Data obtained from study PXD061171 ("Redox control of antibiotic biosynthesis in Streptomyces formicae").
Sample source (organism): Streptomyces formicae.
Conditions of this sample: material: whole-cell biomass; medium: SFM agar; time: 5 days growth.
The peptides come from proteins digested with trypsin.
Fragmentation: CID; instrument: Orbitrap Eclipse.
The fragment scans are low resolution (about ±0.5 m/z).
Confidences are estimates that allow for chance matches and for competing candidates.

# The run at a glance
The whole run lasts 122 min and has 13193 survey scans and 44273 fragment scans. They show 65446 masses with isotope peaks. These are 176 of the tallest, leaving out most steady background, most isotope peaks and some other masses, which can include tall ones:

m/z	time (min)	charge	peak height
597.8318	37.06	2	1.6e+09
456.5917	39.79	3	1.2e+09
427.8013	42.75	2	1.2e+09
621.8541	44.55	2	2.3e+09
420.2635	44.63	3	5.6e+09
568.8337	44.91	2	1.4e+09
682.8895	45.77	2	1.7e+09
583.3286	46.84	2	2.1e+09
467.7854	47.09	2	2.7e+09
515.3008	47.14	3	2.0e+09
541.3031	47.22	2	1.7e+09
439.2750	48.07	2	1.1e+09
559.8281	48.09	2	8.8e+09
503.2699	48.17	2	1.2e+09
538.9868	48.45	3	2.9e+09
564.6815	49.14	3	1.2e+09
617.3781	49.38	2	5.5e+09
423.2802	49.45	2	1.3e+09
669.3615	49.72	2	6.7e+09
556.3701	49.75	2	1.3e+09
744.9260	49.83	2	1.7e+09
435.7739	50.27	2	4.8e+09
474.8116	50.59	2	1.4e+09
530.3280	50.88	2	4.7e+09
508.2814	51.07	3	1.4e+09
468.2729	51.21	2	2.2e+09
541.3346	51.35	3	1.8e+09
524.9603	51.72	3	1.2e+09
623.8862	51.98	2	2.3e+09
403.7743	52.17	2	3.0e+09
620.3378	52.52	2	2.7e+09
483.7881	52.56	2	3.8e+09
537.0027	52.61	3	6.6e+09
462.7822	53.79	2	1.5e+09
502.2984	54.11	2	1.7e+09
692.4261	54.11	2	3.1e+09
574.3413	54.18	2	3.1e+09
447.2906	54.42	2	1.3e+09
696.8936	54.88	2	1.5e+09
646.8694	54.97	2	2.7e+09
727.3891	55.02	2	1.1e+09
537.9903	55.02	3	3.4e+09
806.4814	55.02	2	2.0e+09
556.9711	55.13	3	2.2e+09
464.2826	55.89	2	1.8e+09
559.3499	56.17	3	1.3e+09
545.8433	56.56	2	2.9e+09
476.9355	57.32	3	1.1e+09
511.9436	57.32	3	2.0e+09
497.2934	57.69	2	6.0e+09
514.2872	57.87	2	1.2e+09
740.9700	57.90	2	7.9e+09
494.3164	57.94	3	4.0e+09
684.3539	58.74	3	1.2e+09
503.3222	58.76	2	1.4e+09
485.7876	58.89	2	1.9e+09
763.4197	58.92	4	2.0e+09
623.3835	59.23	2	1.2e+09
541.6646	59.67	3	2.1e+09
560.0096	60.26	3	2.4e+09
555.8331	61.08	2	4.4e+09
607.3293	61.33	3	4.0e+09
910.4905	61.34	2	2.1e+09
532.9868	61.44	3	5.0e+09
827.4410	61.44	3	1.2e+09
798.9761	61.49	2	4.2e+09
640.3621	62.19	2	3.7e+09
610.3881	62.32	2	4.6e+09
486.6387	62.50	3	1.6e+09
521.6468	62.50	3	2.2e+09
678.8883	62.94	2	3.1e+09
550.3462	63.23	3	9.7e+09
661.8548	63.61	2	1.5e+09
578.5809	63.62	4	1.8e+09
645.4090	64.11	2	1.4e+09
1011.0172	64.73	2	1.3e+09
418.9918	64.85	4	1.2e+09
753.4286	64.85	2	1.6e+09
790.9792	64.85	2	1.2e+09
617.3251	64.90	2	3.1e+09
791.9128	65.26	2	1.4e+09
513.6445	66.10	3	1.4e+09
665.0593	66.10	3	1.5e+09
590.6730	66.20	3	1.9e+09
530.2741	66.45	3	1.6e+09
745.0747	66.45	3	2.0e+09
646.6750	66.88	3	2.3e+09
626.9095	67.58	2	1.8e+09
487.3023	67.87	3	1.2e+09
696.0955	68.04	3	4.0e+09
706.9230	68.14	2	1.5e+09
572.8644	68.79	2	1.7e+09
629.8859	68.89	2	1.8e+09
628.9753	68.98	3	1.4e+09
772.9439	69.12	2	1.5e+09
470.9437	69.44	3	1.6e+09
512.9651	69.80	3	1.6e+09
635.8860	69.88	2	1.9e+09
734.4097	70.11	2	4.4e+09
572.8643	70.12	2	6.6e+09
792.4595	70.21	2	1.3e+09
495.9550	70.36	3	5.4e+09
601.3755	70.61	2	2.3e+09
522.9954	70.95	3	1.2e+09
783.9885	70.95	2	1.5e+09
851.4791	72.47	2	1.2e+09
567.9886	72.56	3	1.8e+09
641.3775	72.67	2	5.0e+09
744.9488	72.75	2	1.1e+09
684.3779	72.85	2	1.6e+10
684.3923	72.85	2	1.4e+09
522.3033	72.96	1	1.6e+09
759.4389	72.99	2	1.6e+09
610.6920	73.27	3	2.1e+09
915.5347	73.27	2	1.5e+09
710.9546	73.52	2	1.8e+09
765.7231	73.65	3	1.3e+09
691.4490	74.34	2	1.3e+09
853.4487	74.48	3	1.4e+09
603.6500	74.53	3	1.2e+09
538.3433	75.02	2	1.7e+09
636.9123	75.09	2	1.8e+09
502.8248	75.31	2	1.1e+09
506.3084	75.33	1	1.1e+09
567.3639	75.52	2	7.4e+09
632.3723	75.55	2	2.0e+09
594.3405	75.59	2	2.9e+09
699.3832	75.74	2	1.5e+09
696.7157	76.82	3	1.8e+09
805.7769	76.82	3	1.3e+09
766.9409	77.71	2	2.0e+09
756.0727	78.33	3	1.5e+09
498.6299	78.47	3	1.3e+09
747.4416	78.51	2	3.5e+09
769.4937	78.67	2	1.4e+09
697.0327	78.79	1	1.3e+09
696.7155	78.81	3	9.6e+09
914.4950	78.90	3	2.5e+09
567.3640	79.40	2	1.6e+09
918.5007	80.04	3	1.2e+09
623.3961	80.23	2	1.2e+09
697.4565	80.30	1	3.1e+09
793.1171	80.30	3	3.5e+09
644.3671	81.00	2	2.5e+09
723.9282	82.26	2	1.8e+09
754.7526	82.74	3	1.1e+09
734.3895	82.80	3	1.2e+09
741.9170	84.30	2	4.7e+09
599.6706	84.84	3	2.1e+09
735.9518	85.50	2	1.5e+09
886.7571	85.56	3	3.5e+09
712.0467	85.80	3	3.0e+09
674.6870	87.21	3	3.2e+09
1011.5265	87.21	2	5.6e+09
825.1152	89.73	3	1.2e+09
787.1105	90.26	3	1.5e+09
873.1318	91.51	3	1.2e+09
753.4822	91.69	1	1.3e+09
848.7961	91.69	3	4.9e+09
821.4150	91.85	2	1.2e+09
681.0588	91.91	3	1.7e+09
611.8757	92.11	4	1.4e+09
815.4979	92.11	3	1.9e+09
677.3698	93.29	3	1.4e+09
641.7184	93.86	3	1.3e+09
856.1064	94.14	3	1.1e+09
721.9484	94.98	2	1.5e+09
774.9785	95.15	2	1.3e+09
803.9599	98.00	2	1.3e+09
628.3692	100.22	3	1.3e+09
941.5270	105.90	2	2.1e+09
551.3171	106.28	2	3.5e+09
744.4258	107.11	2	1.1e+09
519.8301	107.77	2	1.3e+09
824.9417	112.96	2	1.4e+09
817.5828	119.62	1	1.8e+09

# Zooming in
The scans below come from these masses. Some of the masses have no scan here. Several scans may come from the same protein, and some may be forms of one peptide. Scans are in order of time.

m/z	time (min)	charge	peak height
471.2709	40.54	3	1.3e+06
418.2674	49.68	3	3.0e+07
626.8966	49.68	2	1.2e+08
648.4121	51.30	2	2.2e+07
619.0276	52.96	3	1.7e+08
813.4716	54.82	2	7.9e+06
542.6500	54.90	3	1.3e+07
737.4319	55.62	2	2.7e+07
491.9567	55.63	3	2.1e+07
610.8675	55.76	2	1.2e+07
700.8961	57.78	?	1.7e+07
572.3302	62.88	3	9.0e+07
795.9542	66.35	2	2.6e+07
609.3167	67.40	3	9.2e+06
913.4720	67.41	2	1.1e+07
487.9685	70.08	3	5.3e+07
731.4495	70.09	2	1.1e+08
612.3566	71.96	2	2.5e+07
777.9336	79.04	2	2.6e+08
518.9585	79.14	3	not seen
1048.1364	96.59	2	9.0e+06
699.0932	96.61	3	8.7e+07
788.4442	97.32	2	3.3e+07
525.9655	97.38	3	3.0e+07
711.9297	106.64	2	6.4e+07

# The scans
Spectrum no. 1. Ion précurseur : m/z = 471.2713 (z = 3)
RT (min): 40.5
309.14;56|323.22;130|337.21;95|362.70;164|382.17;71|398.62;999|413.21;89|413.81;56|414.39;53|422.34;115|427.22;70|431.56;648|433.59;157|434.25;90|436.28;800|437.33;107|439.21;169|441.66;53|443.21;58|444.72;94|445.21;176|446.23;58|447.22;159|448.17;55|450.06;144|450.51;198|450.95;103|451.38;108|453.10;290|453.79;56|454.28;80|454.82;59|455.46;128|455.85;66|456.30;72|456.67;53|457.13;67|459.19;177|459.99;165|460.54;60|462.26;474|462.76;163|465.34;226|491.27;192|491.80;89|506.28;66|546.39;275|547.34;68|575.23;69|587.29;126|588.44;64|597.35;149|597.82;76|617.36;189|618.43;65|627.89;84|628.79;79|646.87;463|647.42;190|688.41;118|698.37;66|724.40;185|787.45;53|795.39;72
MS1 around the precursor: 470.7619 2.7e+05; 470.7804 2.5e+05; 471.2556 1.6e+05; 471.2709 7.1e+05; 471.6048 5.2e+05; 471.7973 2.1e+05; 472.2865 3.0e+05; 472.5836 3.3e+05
Peak identities: none
Sequences that fit: none found

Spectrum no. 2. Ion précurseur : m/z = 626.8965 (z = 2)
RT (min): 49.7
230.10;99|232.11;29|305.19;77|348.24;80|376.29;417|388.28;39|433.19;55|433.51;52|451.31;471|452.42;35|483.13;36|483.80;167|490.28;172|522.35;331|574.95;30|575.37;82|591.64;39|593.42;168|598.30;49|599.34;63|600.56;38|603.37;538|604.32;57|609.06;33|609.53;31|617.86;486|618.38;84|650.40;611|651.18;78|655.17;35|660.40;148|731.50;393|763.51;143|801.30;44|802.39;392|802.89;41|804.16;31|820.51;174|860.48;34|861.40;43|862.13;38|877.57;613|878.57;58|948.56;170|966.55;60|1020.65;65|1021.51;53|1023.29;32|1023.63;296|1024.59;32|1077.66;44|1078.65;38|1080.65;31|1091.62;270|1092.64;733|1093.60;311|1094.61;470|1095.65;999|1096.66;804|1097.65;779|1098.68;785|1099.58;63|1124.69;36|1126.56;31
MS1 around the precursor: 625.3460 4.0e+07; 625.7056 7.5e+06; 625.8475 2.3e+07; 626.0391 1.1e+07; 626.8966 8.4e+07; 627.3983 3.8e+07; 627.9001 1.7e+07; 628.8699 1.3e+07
Peak identities:
* 451.31 = y1
* 522.35 = y2
* 593.42 = y3
* 650.40 = y4
* 763.51 = y5
* 820.51 = y6
* 877.57 = y7
* 376.29 = b1
* 433.19 = b2
* 490.28 = b3
* 603.37 = b4
* 660.40 = b5
* 731.50 = b6
* 802.39 = b7
* 860.48 = y7-NH3
* 348.24 = a1
* 575.37 = y3-H2O or a4
* 617.86 = precursor-H2O(2+)
* 452.42 = y1 13C
* 604.32 = b4 13C
* 878.57 = y7 13C
Sequences that fit:
  (tmtpro)-AGGIGAAK(tmtpro) 0.99

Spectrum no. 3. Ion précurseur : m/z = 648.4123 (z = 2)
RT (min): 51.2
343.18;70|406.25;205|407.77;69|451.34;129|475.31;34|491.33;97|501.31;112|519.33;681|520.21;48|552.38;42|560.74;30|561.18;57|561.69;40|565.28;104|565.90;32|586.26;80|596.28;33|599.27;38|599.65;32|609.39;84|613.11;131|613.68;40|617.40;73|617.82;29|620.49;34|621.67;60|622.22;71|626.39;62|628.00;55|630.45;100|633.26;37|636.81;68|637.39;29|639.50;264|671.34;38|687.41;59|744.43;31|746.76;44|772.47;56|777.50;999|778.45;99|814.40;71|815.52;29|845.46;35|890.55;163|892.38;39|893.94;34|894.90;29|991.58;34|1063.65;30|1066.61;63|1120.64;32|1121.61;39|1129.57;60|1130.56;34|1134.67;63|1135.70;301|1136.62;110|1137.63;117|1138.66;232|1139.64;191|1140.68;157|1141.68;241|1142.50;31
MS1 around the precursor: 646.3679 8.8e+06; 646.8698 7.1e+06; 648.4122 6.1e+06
Peak identities:
* 451.34 = y1
* 552.38 = y2
* 609.39 = y3
* 777.50 = y5
* 890.55 = y6
* 406.25 = b1
* 519.33 = b2
* 687.41 = b4
* 744.43 = b5
* 845.46 = b6
* 501.31 = b2-H2O
* 491.33 = a2
* 639.50 = precursor-H2O(2+)
* 520.21 = b2 13C
* 778.45 = y5 13C
Sequences that fit:
  (tmtpro)-TIPAGTK(tmtpro) 0.95

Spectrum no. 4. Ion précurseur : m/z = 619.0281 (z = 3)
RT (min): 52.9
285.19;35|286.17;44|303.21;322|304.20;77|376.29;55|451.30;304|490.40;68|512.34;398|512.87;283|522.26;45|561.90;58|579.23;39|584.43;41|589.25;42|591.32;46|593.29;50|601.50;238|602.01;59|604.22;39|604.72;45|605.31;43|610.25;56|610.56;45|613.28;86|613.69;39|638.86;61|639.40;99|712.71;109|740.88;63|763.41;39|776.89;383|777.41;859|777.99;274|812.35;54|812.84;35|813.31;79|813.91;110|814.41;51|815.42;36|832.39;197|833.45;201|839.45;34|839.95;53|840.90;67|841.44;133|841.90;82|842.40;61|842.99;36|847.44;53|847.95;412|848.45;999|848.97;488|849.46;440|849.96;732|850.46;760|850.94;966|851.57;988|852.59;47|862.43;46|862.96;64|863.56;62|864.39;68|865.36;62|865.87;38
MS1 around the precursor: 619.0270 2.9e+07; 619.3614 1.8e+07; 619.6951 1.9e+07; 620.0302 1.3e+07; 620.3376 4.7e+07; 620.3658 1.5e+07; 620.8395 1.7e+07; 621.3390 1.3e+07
Peak identities:
* 303.21 = y2
* 579.23 = y4
* 832.39 = y7
* 376.29 = b1
* 490.40 = b2
* 591.32 = b3
* 512.34 = b4(2+)
* 712.71 = b8(2+)
* 777.41 = b9(2+)
* 841.44 = b10(2+)
* 613.28 = precursor-H2O(3+)
Sequences that fit:
  (tmtpro)-ANTK(tmtpro)PGVFEQR 0.90

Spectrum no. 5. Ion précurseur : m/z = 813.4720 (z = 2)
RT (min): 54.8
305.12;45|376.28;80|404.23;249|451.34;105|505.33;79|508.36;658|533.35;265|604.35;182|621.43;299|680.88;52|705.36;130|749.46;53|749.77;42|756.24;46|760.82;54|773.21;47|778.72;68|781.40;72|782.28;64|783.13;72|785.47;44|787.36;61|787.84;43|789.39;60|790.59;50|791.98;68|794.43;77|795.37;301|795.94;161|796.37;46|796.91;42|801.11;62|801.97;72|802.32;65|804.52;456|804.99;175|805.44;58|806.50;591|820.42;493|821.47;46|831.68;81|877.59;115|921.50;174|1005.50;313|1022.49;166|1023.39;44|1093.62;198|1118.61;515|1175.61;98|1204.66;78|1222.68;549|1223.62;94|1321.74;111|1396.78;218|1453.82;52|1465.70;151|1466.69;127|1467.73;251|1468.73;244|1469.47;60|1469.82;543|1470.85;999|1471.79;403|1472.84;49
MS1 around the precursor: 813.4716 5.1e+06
Peak identities:
* 451.34 = y1
* 508.36 = y2
* 621.43 = y3
* 749.46 = y4
* 806.50 = y5
* 921.50 = y6
* 1022.49 = y7
* 1093.62 = y8
* 1222.68 = y9
* 404.23 = b1
* 533.35 = b2
* 604.35 = b3
* 705.36 = b4
* 820.42 = b5
* 877.59 = b6
* 1005.50 = b7
* 1118.61 = b8
* 1175.61 = b9
* 789.39 = y5-NH3
* 1204.66 = y9-H2O
* 802.32 = b5-H2O
* 376.28 = a1
* 505.33 = a2
* 804.52 = precursor-H2O(2+)
* 821.47 = b5 13C
* 1023.39 = y7 13C
* 1223.62 = y9 13C
Sequences that fit:
  (tmtpro)-VEATDGQIGK(tmtpro) 0.99

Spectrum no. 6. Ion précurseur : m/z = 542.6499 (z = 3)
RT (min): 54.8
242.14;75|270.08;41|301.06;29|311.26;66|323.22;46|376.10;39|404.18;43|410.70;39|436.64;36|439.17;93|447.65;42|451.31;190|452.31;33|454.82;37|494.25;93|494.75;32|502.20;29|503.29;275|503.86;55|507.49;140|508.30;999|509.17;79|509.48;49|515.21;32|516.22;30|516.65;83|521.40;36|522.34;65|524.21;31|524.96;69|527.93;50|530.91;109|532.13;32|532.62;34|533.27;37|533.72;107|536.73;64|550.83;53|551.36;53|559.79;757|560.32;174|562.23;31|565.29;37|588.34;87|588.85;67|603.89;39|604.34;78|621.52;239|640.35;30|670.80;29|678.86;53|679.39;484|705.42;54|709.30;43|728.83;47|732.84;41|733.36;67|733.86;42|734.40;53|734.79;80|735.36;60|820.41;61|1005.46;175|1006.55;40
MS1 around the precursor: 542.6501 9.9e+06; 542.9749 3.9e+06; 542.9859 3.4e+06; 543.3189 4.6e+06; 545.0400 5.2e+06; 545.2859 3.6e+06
The same neutral mass as scan 5, in a different charge state and at about the same time. The peaks in common include scan 5's b1, b2, b4, b5, b7, y1, y2 and y3.
Peak identities:
* 451.31 = y1
* 508.30 = y2
* 621.52 = y3
* 404.18 = b1
* 533.27 = b2
* 705.42 = b4
* 820.41 = b5
* 410.70 = b5(2+)
* 439.17 = b6(2+)
* 1005.46 = b7
* 559.79 = b8(2+)
* 588.34 = b9(2+)
* 494.25 = b7-H2O(2+)
* 452.31 = y1 13C
* 509.17 = y2 13C
* 1006.55 = b7 13C
Sequences that fit:
  (tmtpro)-VEATDGQIGK(tmtpro) 0.99

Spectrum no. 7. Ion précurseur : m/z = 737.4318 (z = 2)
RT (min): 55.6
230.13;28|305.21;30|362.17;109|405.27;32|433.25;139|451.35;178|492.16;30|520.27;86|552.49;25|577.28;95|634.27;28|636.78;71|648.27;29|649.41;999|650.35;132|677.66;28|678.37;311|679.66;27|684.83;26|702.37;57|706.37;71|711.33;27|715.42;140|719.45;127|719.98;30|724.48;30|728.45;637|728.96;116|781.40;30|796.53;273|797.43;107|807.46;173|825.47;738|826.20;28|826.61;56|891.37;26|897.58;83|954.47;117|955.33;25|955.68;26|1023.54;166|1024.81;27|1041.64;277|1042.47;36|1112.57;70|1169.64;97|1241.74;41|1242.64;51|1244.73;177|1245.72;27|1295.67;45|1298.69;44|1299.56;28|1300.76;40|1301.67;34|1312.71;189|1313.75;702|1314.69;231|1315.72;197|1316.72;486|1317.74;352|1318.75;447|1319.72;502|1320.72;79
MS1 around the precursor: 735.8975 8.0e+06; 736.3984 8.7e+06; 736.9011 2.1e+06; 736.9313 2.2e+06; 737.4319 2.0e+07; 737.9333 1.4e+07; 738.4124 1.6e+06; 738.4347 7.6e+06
Peak identities:
* 451.35 = y1
* 552.49 = y2
* 649.41 = y3
* 796.53 = y4
* 897.58 = y5
* 954.47 = y6
* 1041.64 = y7
* 1112.57 = y8
* 362.17 = b1
* 433.25 = b2
* 520.27 = b3
* 577.28 = b4
* 678.37 = b5
* 825.47 = b6
* 1023.54 = b8
* 807.46 = b6-H2O
* 405.27 = a2
* 728.45 = precursor-H2O(2+)
* 650.35 = y3 13C
* 797.43 = y4 13C
* 955.33 = y6 13C
* 1042.47 = y7 13C
Sequences that fit:
  (tmtpro)-GASGTFPTK(tmtpro) 0.99

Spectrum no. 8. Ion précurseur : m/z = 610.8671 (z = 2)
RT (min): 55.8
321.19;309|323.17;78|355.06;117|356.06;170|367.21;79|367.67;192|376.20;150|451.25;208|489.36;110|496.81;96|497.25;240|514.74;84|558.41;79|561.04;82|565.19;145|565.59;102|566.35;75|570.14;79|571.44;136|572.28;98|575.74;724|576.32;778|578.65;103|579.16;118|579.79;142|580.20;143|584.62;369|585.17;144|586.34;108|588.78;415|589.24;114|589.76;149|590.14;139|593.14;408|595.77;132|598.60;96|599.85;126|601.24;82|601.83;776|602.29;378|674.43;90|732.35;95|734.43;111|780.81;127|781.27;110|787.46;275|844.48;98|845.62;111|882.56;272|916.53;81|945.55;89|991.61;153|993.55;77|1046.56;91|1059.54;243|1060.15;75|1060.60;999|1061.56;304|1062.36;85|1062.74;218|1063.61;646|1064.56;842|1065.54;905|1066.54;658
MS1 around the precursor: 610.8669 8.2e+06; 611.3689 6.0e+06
Peak identities:
* 732.35 = y7
* 845.62 = y8
* 376.20 = b1
* 489.36 = b2
* 674.43 = b4
* 787.46 = b5
* 844.48 = b6
* 945.55 = b7
* 1046.56 = b8
* 601.83 = precursor-H2O(2+)
Sequences that fit:
  (tmtpro)-AINALGTTR 0.99

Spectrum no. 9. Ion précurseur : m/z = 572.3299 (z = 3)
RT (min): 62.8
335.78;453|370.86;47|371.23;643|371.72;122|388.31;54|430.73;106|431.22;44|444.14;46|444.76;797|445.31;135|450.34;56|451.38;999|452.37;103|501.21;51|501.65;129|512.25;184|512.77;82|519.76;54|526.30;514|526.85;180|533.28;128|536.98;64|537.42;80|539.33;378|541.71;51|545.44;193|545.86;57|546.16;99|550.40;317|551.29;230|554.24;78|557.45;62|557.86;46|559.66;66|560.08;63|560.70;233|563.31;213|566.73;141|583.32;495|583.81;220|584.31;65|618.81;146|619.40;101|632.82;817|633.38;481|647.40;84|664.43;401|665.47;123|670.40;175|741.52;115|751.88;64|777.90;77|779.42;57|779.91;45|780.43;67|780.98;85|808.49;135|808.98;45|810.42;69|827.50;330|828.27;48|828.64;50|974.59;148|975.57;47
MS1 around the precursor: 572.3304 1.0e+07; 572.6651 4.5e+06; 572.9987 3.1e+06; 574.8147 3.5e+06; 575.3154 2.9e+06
Peak identities:
* 451.38 = y1
* 550.40 = y2
* 664.43 = y3
* 827.50 = y4
* 974.59 = y5
* 533.28 = b2
* 670.40 = b3
* 335.78 = b3(2+)
* 741.52 = b4
* 371.23 = b4(2+)
* 444.76 = b5(2+)
* 526.30 = b6(2+)
* 583.32 = b7(2+)
* 632.82 = b8(2+)
* 647.40 = y3-NH3 or y8-H2O(2+)
* 566.73 = precursor-H2O(3+)
* 452.37 = y1 13C
* 665.47 = y3 13C
* 975.57 = y5 13C
Sequences that fit:
  (tmtpro)-VEHAFYNVK(tmtpro) 0.99

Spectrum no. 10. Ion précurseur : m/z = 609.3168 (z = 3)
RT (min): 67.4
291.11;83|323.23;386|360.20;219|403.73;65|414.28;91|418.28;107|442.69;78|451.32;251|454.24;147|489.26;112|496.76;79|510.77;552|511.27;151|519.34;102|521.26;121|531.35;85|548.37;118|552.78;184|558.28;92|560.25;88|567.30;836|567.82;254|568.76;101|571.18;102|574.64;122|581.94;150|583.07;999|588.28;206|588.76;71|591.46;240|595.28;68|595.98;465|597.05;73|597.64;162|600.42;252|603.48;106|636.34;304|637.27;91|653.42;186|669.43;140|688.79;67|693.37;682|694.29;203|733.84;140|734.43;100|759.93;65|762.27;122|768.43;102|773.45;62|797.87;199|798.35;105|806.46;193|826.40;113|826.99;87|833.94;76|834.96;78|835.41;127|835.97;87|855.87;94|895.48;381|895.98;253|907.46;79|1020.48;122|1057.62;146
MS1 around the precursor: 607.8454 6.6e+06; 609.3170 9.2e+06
Peak identities:
* 360.20 = y4
* 489.26 = y5
* 636.34 = y6
* 693.37 = y7
* 806.46 = y8
* 403.73 = y8(2+)
* 581.94 = y12(2+)
* 907.46 = b8
* 454.24 = b8(2+)
* 1020.48 = b9
* 510.77 = b9(2+)
* 567.30 = b10(2+)
* 595.98 = b11(2+)
* 669.43 = b12(2+)
* 733.84 = b13(2+)
* 797.87 = b15(2+)
* 826.40 = b16(2+)
* 603.48 = precursor-H2O(3+)
* 637.27 = y6 13C
* 694.29 = y7 13C
Sequences that fit:
  (tmtpro)-SGSGAGEGLIGFEGAGR 0.90

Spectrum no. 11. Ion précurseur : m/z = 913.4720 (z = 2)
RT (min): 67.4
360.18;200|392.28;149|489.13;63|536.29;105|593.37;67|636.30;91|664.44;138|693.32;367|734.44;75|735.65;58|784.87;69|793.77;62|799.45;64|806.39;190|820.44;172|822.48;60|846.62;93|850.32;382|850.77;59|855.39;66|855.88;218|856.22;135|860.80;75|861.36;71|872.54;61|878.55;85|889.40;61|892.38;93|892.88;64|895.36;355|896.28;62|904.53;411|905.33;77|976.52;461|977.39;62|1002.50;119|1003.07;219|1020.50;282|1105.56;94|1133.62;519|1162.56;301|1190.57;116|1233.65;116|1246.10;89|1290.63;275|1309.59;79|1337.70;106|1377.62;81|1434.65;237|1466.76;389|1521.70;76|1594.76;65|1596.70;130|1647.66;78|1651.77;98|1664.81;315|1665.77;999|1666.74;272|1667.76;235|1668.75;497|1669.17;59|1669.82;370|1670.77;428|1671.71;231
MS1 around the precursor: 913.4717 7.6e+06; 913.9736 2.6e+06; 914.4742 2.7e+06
Same neutral mass as scan 10, at another charge and at about the same time. The peaks in common include scan 10's b9, y4, y5, y6, y7 and y8.
Peak identities:
* 360.18 = y4
* 489.13 = y5
* 636.30 = y6
* 693.32 = y7
* 806.39 = y8
* 976.52 = y10
* 1105.56 = y11
* 1162.56 = y12
* 1233.65 = y13
* 1290.63 = y14
* 1377.62 = y15
* 1434.65 = y16
* 392.28 = b1
* 536.29 = b3
* 593.37 = b4
* 664.44 = b5
* 850.32 = b7
* 1020.50 = b9
* 1133.62 = b10
* 1190.57 = b11
* 1337.70 = b12
* 1466.76 = b13
* 1594.76 = b15
* 1651.77 = b16
* 889.40 = b8-H2O
* 1002.50 = b9-H2O
* 822.48 = a7
* 904.53 = precursor-H2O(2+)
* 977.39 = y10 13C
Sequences that fit:
  (tmtpro)-SGSGAGEGLIGFEGAGR 0.99

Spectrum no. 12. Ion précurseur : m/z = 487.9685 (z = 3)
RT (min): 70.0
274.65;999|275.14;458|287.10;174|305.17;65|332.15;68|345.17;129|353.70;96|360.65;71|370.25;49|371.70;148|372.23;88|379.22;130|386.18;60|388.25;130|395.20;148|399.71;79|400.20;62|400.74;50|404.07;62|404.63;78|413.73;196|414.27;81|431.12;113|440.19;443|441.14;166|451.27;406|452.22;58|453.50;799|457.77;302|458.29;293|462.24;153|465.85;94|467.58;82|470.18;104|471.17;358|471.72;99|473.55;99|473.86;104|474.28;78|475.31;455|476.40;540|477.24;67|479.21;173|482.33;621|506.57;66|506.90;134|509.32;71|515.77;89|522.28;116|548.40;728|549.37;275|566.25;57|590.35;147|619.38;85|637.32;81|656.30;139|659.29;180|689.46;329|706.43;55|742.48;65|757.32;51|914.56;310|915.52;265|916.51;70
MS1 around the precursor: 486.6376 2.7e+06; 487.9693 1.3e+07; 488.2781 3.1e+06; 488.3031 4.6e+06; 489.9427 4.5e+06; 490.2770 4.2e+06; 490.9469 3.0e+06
Peak identities:
* 451.27 = y1
* 548.40 = y2
* 274.65 = y2(2+)
* 360.65 = y4(2+)
* 475.31 = b2
* 742.48 = b5
* 371.70 = b5(2+)
* 400.20 = b6(2+)
* 914.56 = b7
* 457.77 = b7(2+)
* 506.57 = b8(2+)
* 482.33 = precursor-H2O(3+)
* 452.22 = y1 13C
* 549.37 = y2 13C
Sequences that fit:
  (tmtpro)-GIPGLGDPK(tmtpro) 0.99

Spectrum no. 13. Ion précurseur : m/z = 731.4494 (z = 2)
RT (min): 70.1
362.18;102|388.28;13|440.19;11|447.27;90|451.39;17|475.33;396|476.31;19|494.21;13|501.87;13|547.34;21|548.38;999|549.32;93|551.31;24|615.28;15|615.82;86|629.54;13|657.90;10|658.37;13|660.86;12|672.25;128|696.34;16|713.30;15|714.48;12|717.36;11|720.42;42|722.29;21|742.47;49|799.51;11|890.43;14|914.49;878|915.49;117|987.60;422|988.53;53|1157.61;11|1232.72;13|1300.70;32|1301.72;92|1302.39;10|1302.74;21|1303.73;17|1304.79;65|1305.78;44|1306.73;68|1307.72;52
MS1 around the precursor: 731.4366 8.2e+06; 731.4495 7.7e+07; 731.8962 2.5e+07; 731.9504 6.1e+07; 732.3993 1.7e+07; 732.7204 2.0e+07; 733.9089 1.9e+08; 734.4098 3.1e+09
Same neutral mass as scan 12, in a different charge state and at about the same time. The peaks in common include scan 12's b2, b5, b7 and y2.
Peak identities:
* 548.38 = y2
* 720.42 = y4
* 987.60 = y7
* 551.31 = y8(2+)
* 362.18 = b1
* 475.33 = b2
* 742.47 = b5
* 799.51 = b6
* 914.49 = b7
* 447.27 = a2
* 476.31 = b2 13C
* 549.32 = y2 13C
* 915.49 = b7 13C
* 988.53 = y7 13C
Sequences that fit:
  (tmtpro)-GIPGLGDPK(tmtpro) 0.99

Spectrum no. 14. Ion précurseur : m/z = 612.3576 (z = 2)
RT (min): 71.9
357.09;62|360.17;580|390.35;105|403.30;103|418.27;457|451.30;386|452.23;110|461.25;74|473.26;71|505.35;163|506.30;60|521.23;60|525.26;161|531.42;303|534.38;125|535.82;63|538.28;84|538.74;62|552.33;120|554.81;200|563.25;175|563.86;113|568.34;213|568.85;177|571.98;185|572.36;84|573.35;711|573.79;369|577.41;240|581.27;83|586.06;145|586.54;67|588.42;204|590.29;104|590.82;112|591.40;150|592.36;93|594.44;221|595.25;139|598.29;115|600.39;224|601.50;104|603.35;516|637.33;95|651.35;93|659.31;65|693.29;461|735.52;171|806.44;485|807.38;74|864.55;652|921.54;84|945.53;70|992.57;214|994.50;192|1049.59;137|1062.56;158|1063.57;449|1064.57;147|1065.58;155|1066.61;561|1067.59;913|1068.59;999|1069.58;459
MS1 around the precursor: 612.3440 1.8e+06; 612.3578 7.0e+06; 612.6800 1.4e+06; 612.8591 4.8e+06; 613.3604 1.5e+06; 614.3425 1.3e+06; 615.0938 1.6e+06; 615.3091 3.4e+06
Compared with scan 10, this peptide measures about 602.23 Da lighter. The peaks in common include that scan's y4, y7 and y8. Shifted by that mass: that scan's b9 to 418.27 (b1 here).
Peak identities:
* 360.17 = y4
* 693.29 = y7
* 806.44 = y8
* 418.27 = b1
* 531.42 = b2
* 588.42 = b3
* 735.52 = b4
* 864.55 = b5
* 921.54 = b6
* 992.57 = b7
* 1049.59 = b8
* 390.35 = a1
* 603.35 = precursor-H2O(2+)
* 807.38 = y8 13C
Sequences that fit:
  (tmtpro)-LIGFEGAGR 0.99

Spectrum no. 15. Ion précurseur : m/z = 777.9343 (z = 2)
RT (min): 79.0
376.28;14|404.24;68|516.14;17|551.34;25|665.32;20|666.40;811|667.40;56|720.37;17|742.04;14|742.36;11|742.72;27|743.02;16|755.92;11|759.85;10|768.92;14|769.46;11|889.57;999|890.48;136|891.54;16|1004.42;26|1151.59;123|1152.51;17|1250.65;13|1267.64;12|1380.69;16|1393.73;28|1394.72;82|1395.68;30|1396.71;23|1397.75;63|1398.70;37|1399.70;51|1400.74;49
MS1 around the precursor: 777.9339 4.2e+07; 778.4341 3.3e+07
Peak identities:
* 889.57 = y8
* 1004.42 = y9
* 1151.59 = y10
* 404.24 = b1
* 551.34 = b2
* 666.40 = b3
* 1267.64 = b9
* 1250.65 = b9-NH3
* 376.28 = a1
* 667.40 = b3 13C
* 890.48 = y8 13C
* 1152.51 = y10 13C
Sequences that fit:
  (tmtpro)-VFDPQTGAFLR 0.99

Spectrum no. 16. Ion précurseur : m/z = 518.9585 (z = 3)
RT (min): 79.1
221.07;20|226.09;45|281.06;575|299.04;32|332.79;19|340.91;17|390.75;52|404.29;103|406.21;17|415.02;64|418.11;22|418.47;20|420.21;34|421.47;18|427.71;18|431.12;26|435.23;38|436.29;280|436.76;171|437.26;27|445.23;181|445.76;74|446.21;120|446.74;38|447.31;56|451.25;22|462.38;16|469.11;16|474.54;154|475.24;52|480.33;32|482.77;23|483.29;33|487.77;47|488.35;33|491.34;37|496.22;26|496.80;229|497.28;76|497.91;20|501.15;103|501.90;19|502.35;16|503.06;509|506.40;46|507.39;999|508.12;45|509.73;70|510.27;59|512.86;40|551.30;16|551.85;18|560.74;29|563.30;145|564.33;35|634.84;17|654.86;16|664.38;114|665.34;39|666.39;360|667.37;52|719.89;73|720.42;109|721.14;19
Peak identities:
* 435.23 = y3
* 506.40 = y4
* 563.30 = y5
* 664.38 = y6
* 445.23 = y8(2+)
* 503.06 = y9(2+)
* 404.29 = b1
* 666.39 = b3
* 496.80 = b6(2+)
* 436.29 = y8-H2O(2+)
* 564.33 = y5 13C
* 665.34 = y6 13C
* 667.37 = b3 13C
Sequences that fit:
  (tmtpro)-VFDPQTGAFLR 0.99

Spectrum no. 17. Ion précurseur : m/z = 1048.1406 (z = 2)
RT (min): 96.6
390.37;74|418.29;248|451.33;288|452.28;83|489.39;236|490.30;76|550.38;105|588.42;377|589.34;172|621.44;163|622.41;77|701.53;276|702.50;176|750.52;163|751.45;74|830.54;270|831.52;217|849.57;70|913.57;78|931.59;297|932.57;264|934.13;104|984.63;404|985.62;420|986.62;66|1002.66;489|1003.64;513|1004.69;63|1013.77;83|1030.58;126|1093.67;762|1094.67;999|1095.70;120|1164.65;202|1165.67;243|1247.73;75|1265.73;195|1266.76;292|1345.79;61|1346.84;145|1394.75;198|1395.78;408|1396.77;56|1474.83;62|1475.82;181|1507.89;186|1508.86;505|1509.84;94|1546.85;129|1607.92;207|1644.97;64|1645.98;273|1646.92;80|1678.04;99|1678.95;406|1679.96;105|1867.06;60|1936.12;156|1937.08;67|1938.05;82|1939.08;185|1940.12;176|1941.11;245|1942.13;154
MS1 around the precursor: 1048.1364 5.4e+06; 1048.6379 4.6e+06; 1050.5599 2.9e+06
Peak identities:
* 451.33 = y1
* 550.38 = y2
* 621.44 = y3
* 750.52 = y4
* 849.57 = y5
* 1093.67 = y7
* 1164.65 = y8
* 1265.73 = y9
* 1394.75 = y10
* 1507.89 = y11
* 1678.04 = y13
* 418.29 = b1
* 489.39 = b2
* 588.42 = b3
* 701.53 = b4
* 830.54 = b5
* 931.59 = b6
* 1002.66 = b7
* 1345.79 = b10
* 1474.83 = b11
* 1644.97 = b13
* 1247.73 = y9-H2O
* 913.57 = b6-H2O
* 984.63 = b7-H2O
* 390.37 = a1
* 452.28 = y1 13C
* 490.30 = b2 13C
* 589.34 = b3 13C
* 622.41 = y3 13C
* 751.45 = y4 13C
Sequences that fit:
  (tmtpro)-IAVIETAPFVEAVK(tmtpro) 0.99

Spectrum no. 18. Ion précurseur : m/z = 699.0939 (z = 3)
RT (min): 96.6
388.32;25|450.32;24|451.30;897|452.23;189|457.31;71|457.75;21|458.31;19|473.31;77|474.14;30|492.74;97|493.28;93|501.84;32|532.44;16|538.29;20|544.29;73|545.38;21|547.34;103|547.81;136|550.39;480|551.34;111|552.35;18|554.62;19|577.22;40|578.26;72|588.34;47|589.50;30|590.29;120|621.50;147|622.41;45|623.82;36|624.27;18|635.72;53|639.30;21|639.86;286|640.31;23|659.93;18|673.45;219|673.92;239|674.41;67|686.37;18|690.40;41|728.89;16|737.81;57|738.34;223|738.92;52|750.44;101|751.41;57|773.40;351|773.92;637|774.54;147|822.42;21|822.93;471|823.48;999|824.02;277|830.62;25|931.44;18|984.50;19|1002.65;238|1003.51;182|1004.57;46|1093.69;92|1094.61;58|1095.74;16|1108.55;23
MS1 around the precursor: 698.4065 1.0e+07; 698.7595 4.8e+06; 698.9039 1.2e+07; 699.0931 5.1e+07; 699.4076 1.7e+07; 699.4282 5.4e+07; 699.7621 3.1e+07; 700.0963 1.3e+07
Same neutral mass as scan 17, in a different charge state and at about the same time. Recurring here: scan 17's b3, b7, y1, y2, y3, y4 and y7.
Peak identities:
* 451.30 = y1
* 550.39 = y2
* 621.50 = y3
* 750.44 = y4
* 1093.69 = y7
* 547.81 = y7(2+)
* 588.34 = b3
* 1002.65 = b7
* 501.84 = b7(2+)
* 673.45 = b10(2+)
* 738.34 = b11(2+)
* 773.92 = b12(2+)
* 823.48 = b13(2+)
* 492.74 = b7-H2O(2+)
* 452.23 = y1 13C
* 551.34 = y2 13C
* 622.41 = y3 13C
* 751.41 = y4 13C
* 1003.51 = b7 13C
* 1094.61 = y7 13C
Sequences that fit:
  (tmtpro)-IAVIETAPFVEAVK(tmtpro) 0.99

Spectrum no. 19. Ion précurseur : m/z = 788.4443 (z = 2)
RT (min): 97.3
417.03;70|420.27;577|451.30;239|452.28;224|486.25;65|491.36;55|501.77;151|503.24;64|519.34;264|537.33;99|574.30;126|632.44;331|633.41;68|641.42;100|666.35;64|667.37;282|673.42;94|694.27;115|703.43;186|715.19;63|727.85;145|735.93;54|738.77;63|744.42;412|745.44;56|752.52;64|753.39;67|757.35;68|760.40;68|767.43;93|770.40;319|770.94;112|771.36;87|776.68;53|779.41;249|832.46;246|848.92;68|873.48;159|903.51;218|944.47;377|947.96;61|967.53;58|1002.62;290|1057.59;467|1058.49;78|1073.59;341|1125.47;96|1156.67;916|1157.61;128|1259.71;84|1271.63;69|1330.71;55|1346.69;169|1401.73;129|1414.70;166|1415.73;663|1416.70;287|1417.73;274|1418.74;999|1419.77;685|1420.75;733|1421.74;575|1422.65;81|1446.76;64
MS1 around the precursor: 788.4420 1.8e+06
Peak identities:
* 503.24 = y4
* 574.30 = y5
* 673.42 = y6
* 744.42 = y7
* 873.48 = y8
* 944.47 = y9
* 1057.59 = y10
* 1156.67 = y11
* 420.27 = b1
* 519.34 = b2
* 632.44 = b3
* 703.43 = b4
* 832.46 = b5
* 903.51 = b6
* 1002.62 = b7
* 1073.59 = b8
* 1259.71 = b9
* 1330.71 = b10
* 1401.73 = b11
* 486.25 = y4-NH3
* 491.36 = a2
* 779.41 = precursor-H2O(2+)
* 633.41 = b3 13C
* 745.44 = y7 13C
* 1058.49 = y10 13C
* 1157.61 = y11 13C
Sequences that fit:
  (tmtpro)-DVLAEAVAWAAR 0.99

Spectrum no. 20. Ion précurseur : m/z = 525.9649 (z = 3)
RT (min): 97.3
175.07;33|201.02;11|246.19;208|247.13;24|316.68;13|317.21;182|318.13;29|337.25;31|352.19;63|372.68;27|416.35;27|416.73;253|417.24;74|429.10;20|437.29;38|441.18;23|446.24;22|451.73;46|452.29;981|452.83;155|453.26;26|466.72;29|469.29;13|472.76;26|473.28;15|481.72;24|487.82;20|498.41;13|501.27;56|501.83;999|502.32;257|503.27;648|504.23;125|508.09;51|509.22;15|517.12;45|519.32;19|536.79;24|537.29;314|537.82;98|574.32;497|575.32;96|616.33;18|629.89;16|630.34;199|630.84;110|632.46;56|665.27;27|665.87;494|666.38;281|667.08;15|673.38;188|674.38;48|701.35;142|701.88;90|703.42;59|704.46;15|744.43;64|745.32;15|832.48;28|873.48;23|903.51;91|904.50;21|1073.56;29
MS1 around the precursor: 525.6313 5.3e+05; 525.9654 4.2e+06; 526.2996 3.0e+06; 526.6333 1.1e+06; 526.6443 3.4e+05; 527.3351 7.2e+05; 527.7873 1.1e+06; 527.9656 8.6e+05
The same neutral mass as scan 19, in a different charge state and at about the same time. Shared peaks include scan 19's b5, b6, b8, y4, y5, y6, y7 and y8.
Peak identities:
* 175.07 = y1
* 246.19 = y2
* 317.21 = y3
* 503.27 = y4
* 574.32 = y5
* 673.38 = y6
* 337.25 = y6(2+)
* 744.43 = y7
* 372.68 = y7(2+)
* 873.48 = y8
* 437.29 = y8(2+)
* 472.76 = y9(2+)
* 519.32 = b2
* 632.46 = b3
* 703.42 = b4
* 832.48 = b5
* 416.73 = b5(2+)
* 903.51 = b6
* 452.29 = b6(2+)
* 501.83 = b7(2+)
* 1073.56 = b8
* 537.29 = b8(2+)
* 630.34 = b9(2+)
* 665.87 = b10(2+)
* 701.35 = b11(2+)
* 501.27 = b2-H2O
* 504.23 = y4 13C
* 575.32 = y5 13C
* 674.38 = y6 13C
* 704.46 = b4 13C
* 745.32 = y7 13C
* 904.50 = b6 13C
Sequences that fit:
  (tmtpro)-DVLAEAVAWAAR 0.99

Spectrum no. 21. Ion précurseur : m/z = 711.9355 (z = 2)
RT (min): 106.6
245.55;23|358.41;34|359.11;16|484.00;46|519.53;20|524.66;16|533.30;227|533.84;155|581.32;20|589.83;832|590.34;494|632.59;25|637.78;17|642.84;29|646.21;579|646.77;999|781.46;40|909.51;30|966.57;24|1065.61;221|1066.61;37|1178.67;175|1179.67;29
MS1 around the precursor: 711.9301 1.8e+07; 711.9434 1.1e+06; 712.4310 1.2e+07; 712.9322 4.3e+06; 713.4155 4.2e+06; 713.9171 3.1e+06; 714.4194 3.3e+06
Peak identities:
* 358.41 = y3
* 781.46 = b4
* 909.51 = b5
* 966.57 = b6
* 1065.61 = b7
* 1178.67 = b8
* 1066.61 = b7 13C
* 1179.67 = b8 13C
Sequences that fit:
  (tmtpro)-LSFEQGVLIL 0.85

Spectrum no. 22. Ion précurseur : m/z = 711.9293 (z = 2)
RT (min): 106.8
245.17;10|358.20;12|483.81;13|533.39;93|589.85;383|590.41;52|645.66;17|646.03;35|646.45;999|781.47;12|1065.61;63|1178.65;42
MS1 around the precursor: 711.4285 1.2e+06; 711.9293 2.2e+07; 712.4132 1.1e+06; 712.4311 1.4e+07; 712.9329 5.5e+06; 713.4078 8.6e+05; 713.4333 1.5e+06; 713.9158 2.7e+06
Same precursor as scan 21 and at about the same time. Recurring here: scan 21's b4, b7, b8 and y3.
Peak identities:
* 245.17 = y2
* 358.20 = y3
* 781.47 = b4
* 1065.61 = b7
* 533.39 = b7(2+)
* 1178.65 = b8
Sequences that fit:
  (tmtpro)-LSFEQGVLIL 0.90

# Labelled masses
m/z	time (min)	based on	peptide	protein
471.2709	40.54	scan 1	unknown	-
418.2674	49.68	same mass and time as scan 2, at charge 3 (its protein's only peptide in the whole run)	(tmtpro)-AGGIGAAK(tmtpro)	Uncharacterized protein (A0A291Q7B8) (rests on one peptide)
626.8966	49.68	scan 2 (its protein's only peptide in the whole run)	(tmtpro)-AGGIGAAK(tmtpro)	Uncharacterized protein (A0A291Q7B8) (rests on one peptide)
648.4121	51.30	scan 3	(tmtpro)-TIPAGTK(tmtpro)	Putative secreted protein (A0A291Q938)
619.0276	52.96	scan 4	(tmtpro)-ANTK(tmtpro)PGVFEQR	Putative secreted protein (A0A291Q938)
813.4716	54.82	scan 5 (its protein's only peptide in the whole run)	(tmtpro)-VEATDGQIGK(tmtpro)	PRC domain containing protein (A0A291QNB0) (rests on one peptide)
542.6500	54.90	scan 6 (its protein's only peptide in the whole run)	(tmtpro)-VEATDGQIGK(tmtpro)	PRC domain containing protein (A0A291QNB0) (rests on one peptide)
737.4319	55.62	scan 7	(tmtpro)-GASGTFPTK(tmtpro)	Putative secreted protein (A0A291Q938)
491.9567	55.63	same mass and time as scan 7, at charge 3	(tmtpro)-GASGTFPTK(tmtpro)	Putative secreted protein (A0A291Q938)
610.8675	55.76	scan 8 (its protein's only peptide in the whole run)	(tmtpro)-AINALGTTR	Putative transcriptional regulator (A0A291Q1X8) (rests on one peptide)
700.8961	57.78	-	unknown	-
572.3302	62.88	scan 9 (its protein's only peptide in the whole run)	(tmtpro)-VEHAFYNVK(tmtpro)	thioredoxin-dependent peroxiredoxin (A0A291Q9A3) (rests on one peptide)
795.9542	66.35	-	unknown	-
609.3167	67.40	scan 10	(tmtpro)-SGSGAGEGLIGFEGAGR	Beta sliding clamp (A0A291QBJ8)
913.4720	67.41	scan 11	(tmtpro)-SGSGAGEGLIGFEGAGR	Beta sliding clamp (A0A291QBJ8)
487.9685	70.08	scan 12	(tmtpro)-GIPGLGDPK(tmtpro)	Putative secreted protein (A0A291Q938)
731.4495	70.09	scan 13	(tmtpro)-GIPGLGDPK(tmtpro)	Putative secreted protein (A0A291Q938)
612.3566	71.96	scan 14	(tmtpro)-LIGFEGAGR	Beta sliding clamp (A0A291QBJ8)
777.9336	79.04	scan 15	(tmtpro)-VFDPQTGAFLR	Putative secreted protein (A0A291Q938)
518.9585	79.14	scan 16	(tmtpro)-VFDPQTGAFLR	Putative secreted protein (A0A291Q938)
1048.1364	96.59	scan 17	(tmtpro)-IAVIETAPFVEAVK(tmtpro)	Beta sliding clamp (A0A291QBJ8)
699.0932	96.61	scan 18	(tmtpro)-IAVIETAPFVEAVK(tmtpro)	Beta sliding clamp (A0A291QBJ8)
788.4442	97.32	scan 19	(tmtpro)-DVLAEAVAWAAR	Beta sliding clamp (A0A291QBJ8)
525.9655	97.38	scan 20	(tmtpro)-DVLAEAVAWAAR	Beta sliding clamp (A0A291QBJ8)
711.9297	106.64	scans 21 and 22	(tmtpro)-LSFEQGVLIL	Beta sliding clamp (A0A291QBJ8)

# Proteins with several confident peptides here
- Scans 3, 4, 7, 12, 13, 15 and 16: 5 peptides of Putative secreted protein (KY5_2989, A0A291Q938). These scans cover residues 167-173, 197-207, 380-388, 526-536 and 563-571 of its 645 residues.
- Scans 10, 11, 14, 17, 18, 19, 20, 21 and 22: 5 peptides of Beta sliding clamp (KY5_4063, A0A291QBJ8). These scans cover residues 8-19, 217-233, 258-271 and 285-294 of its 376 residues.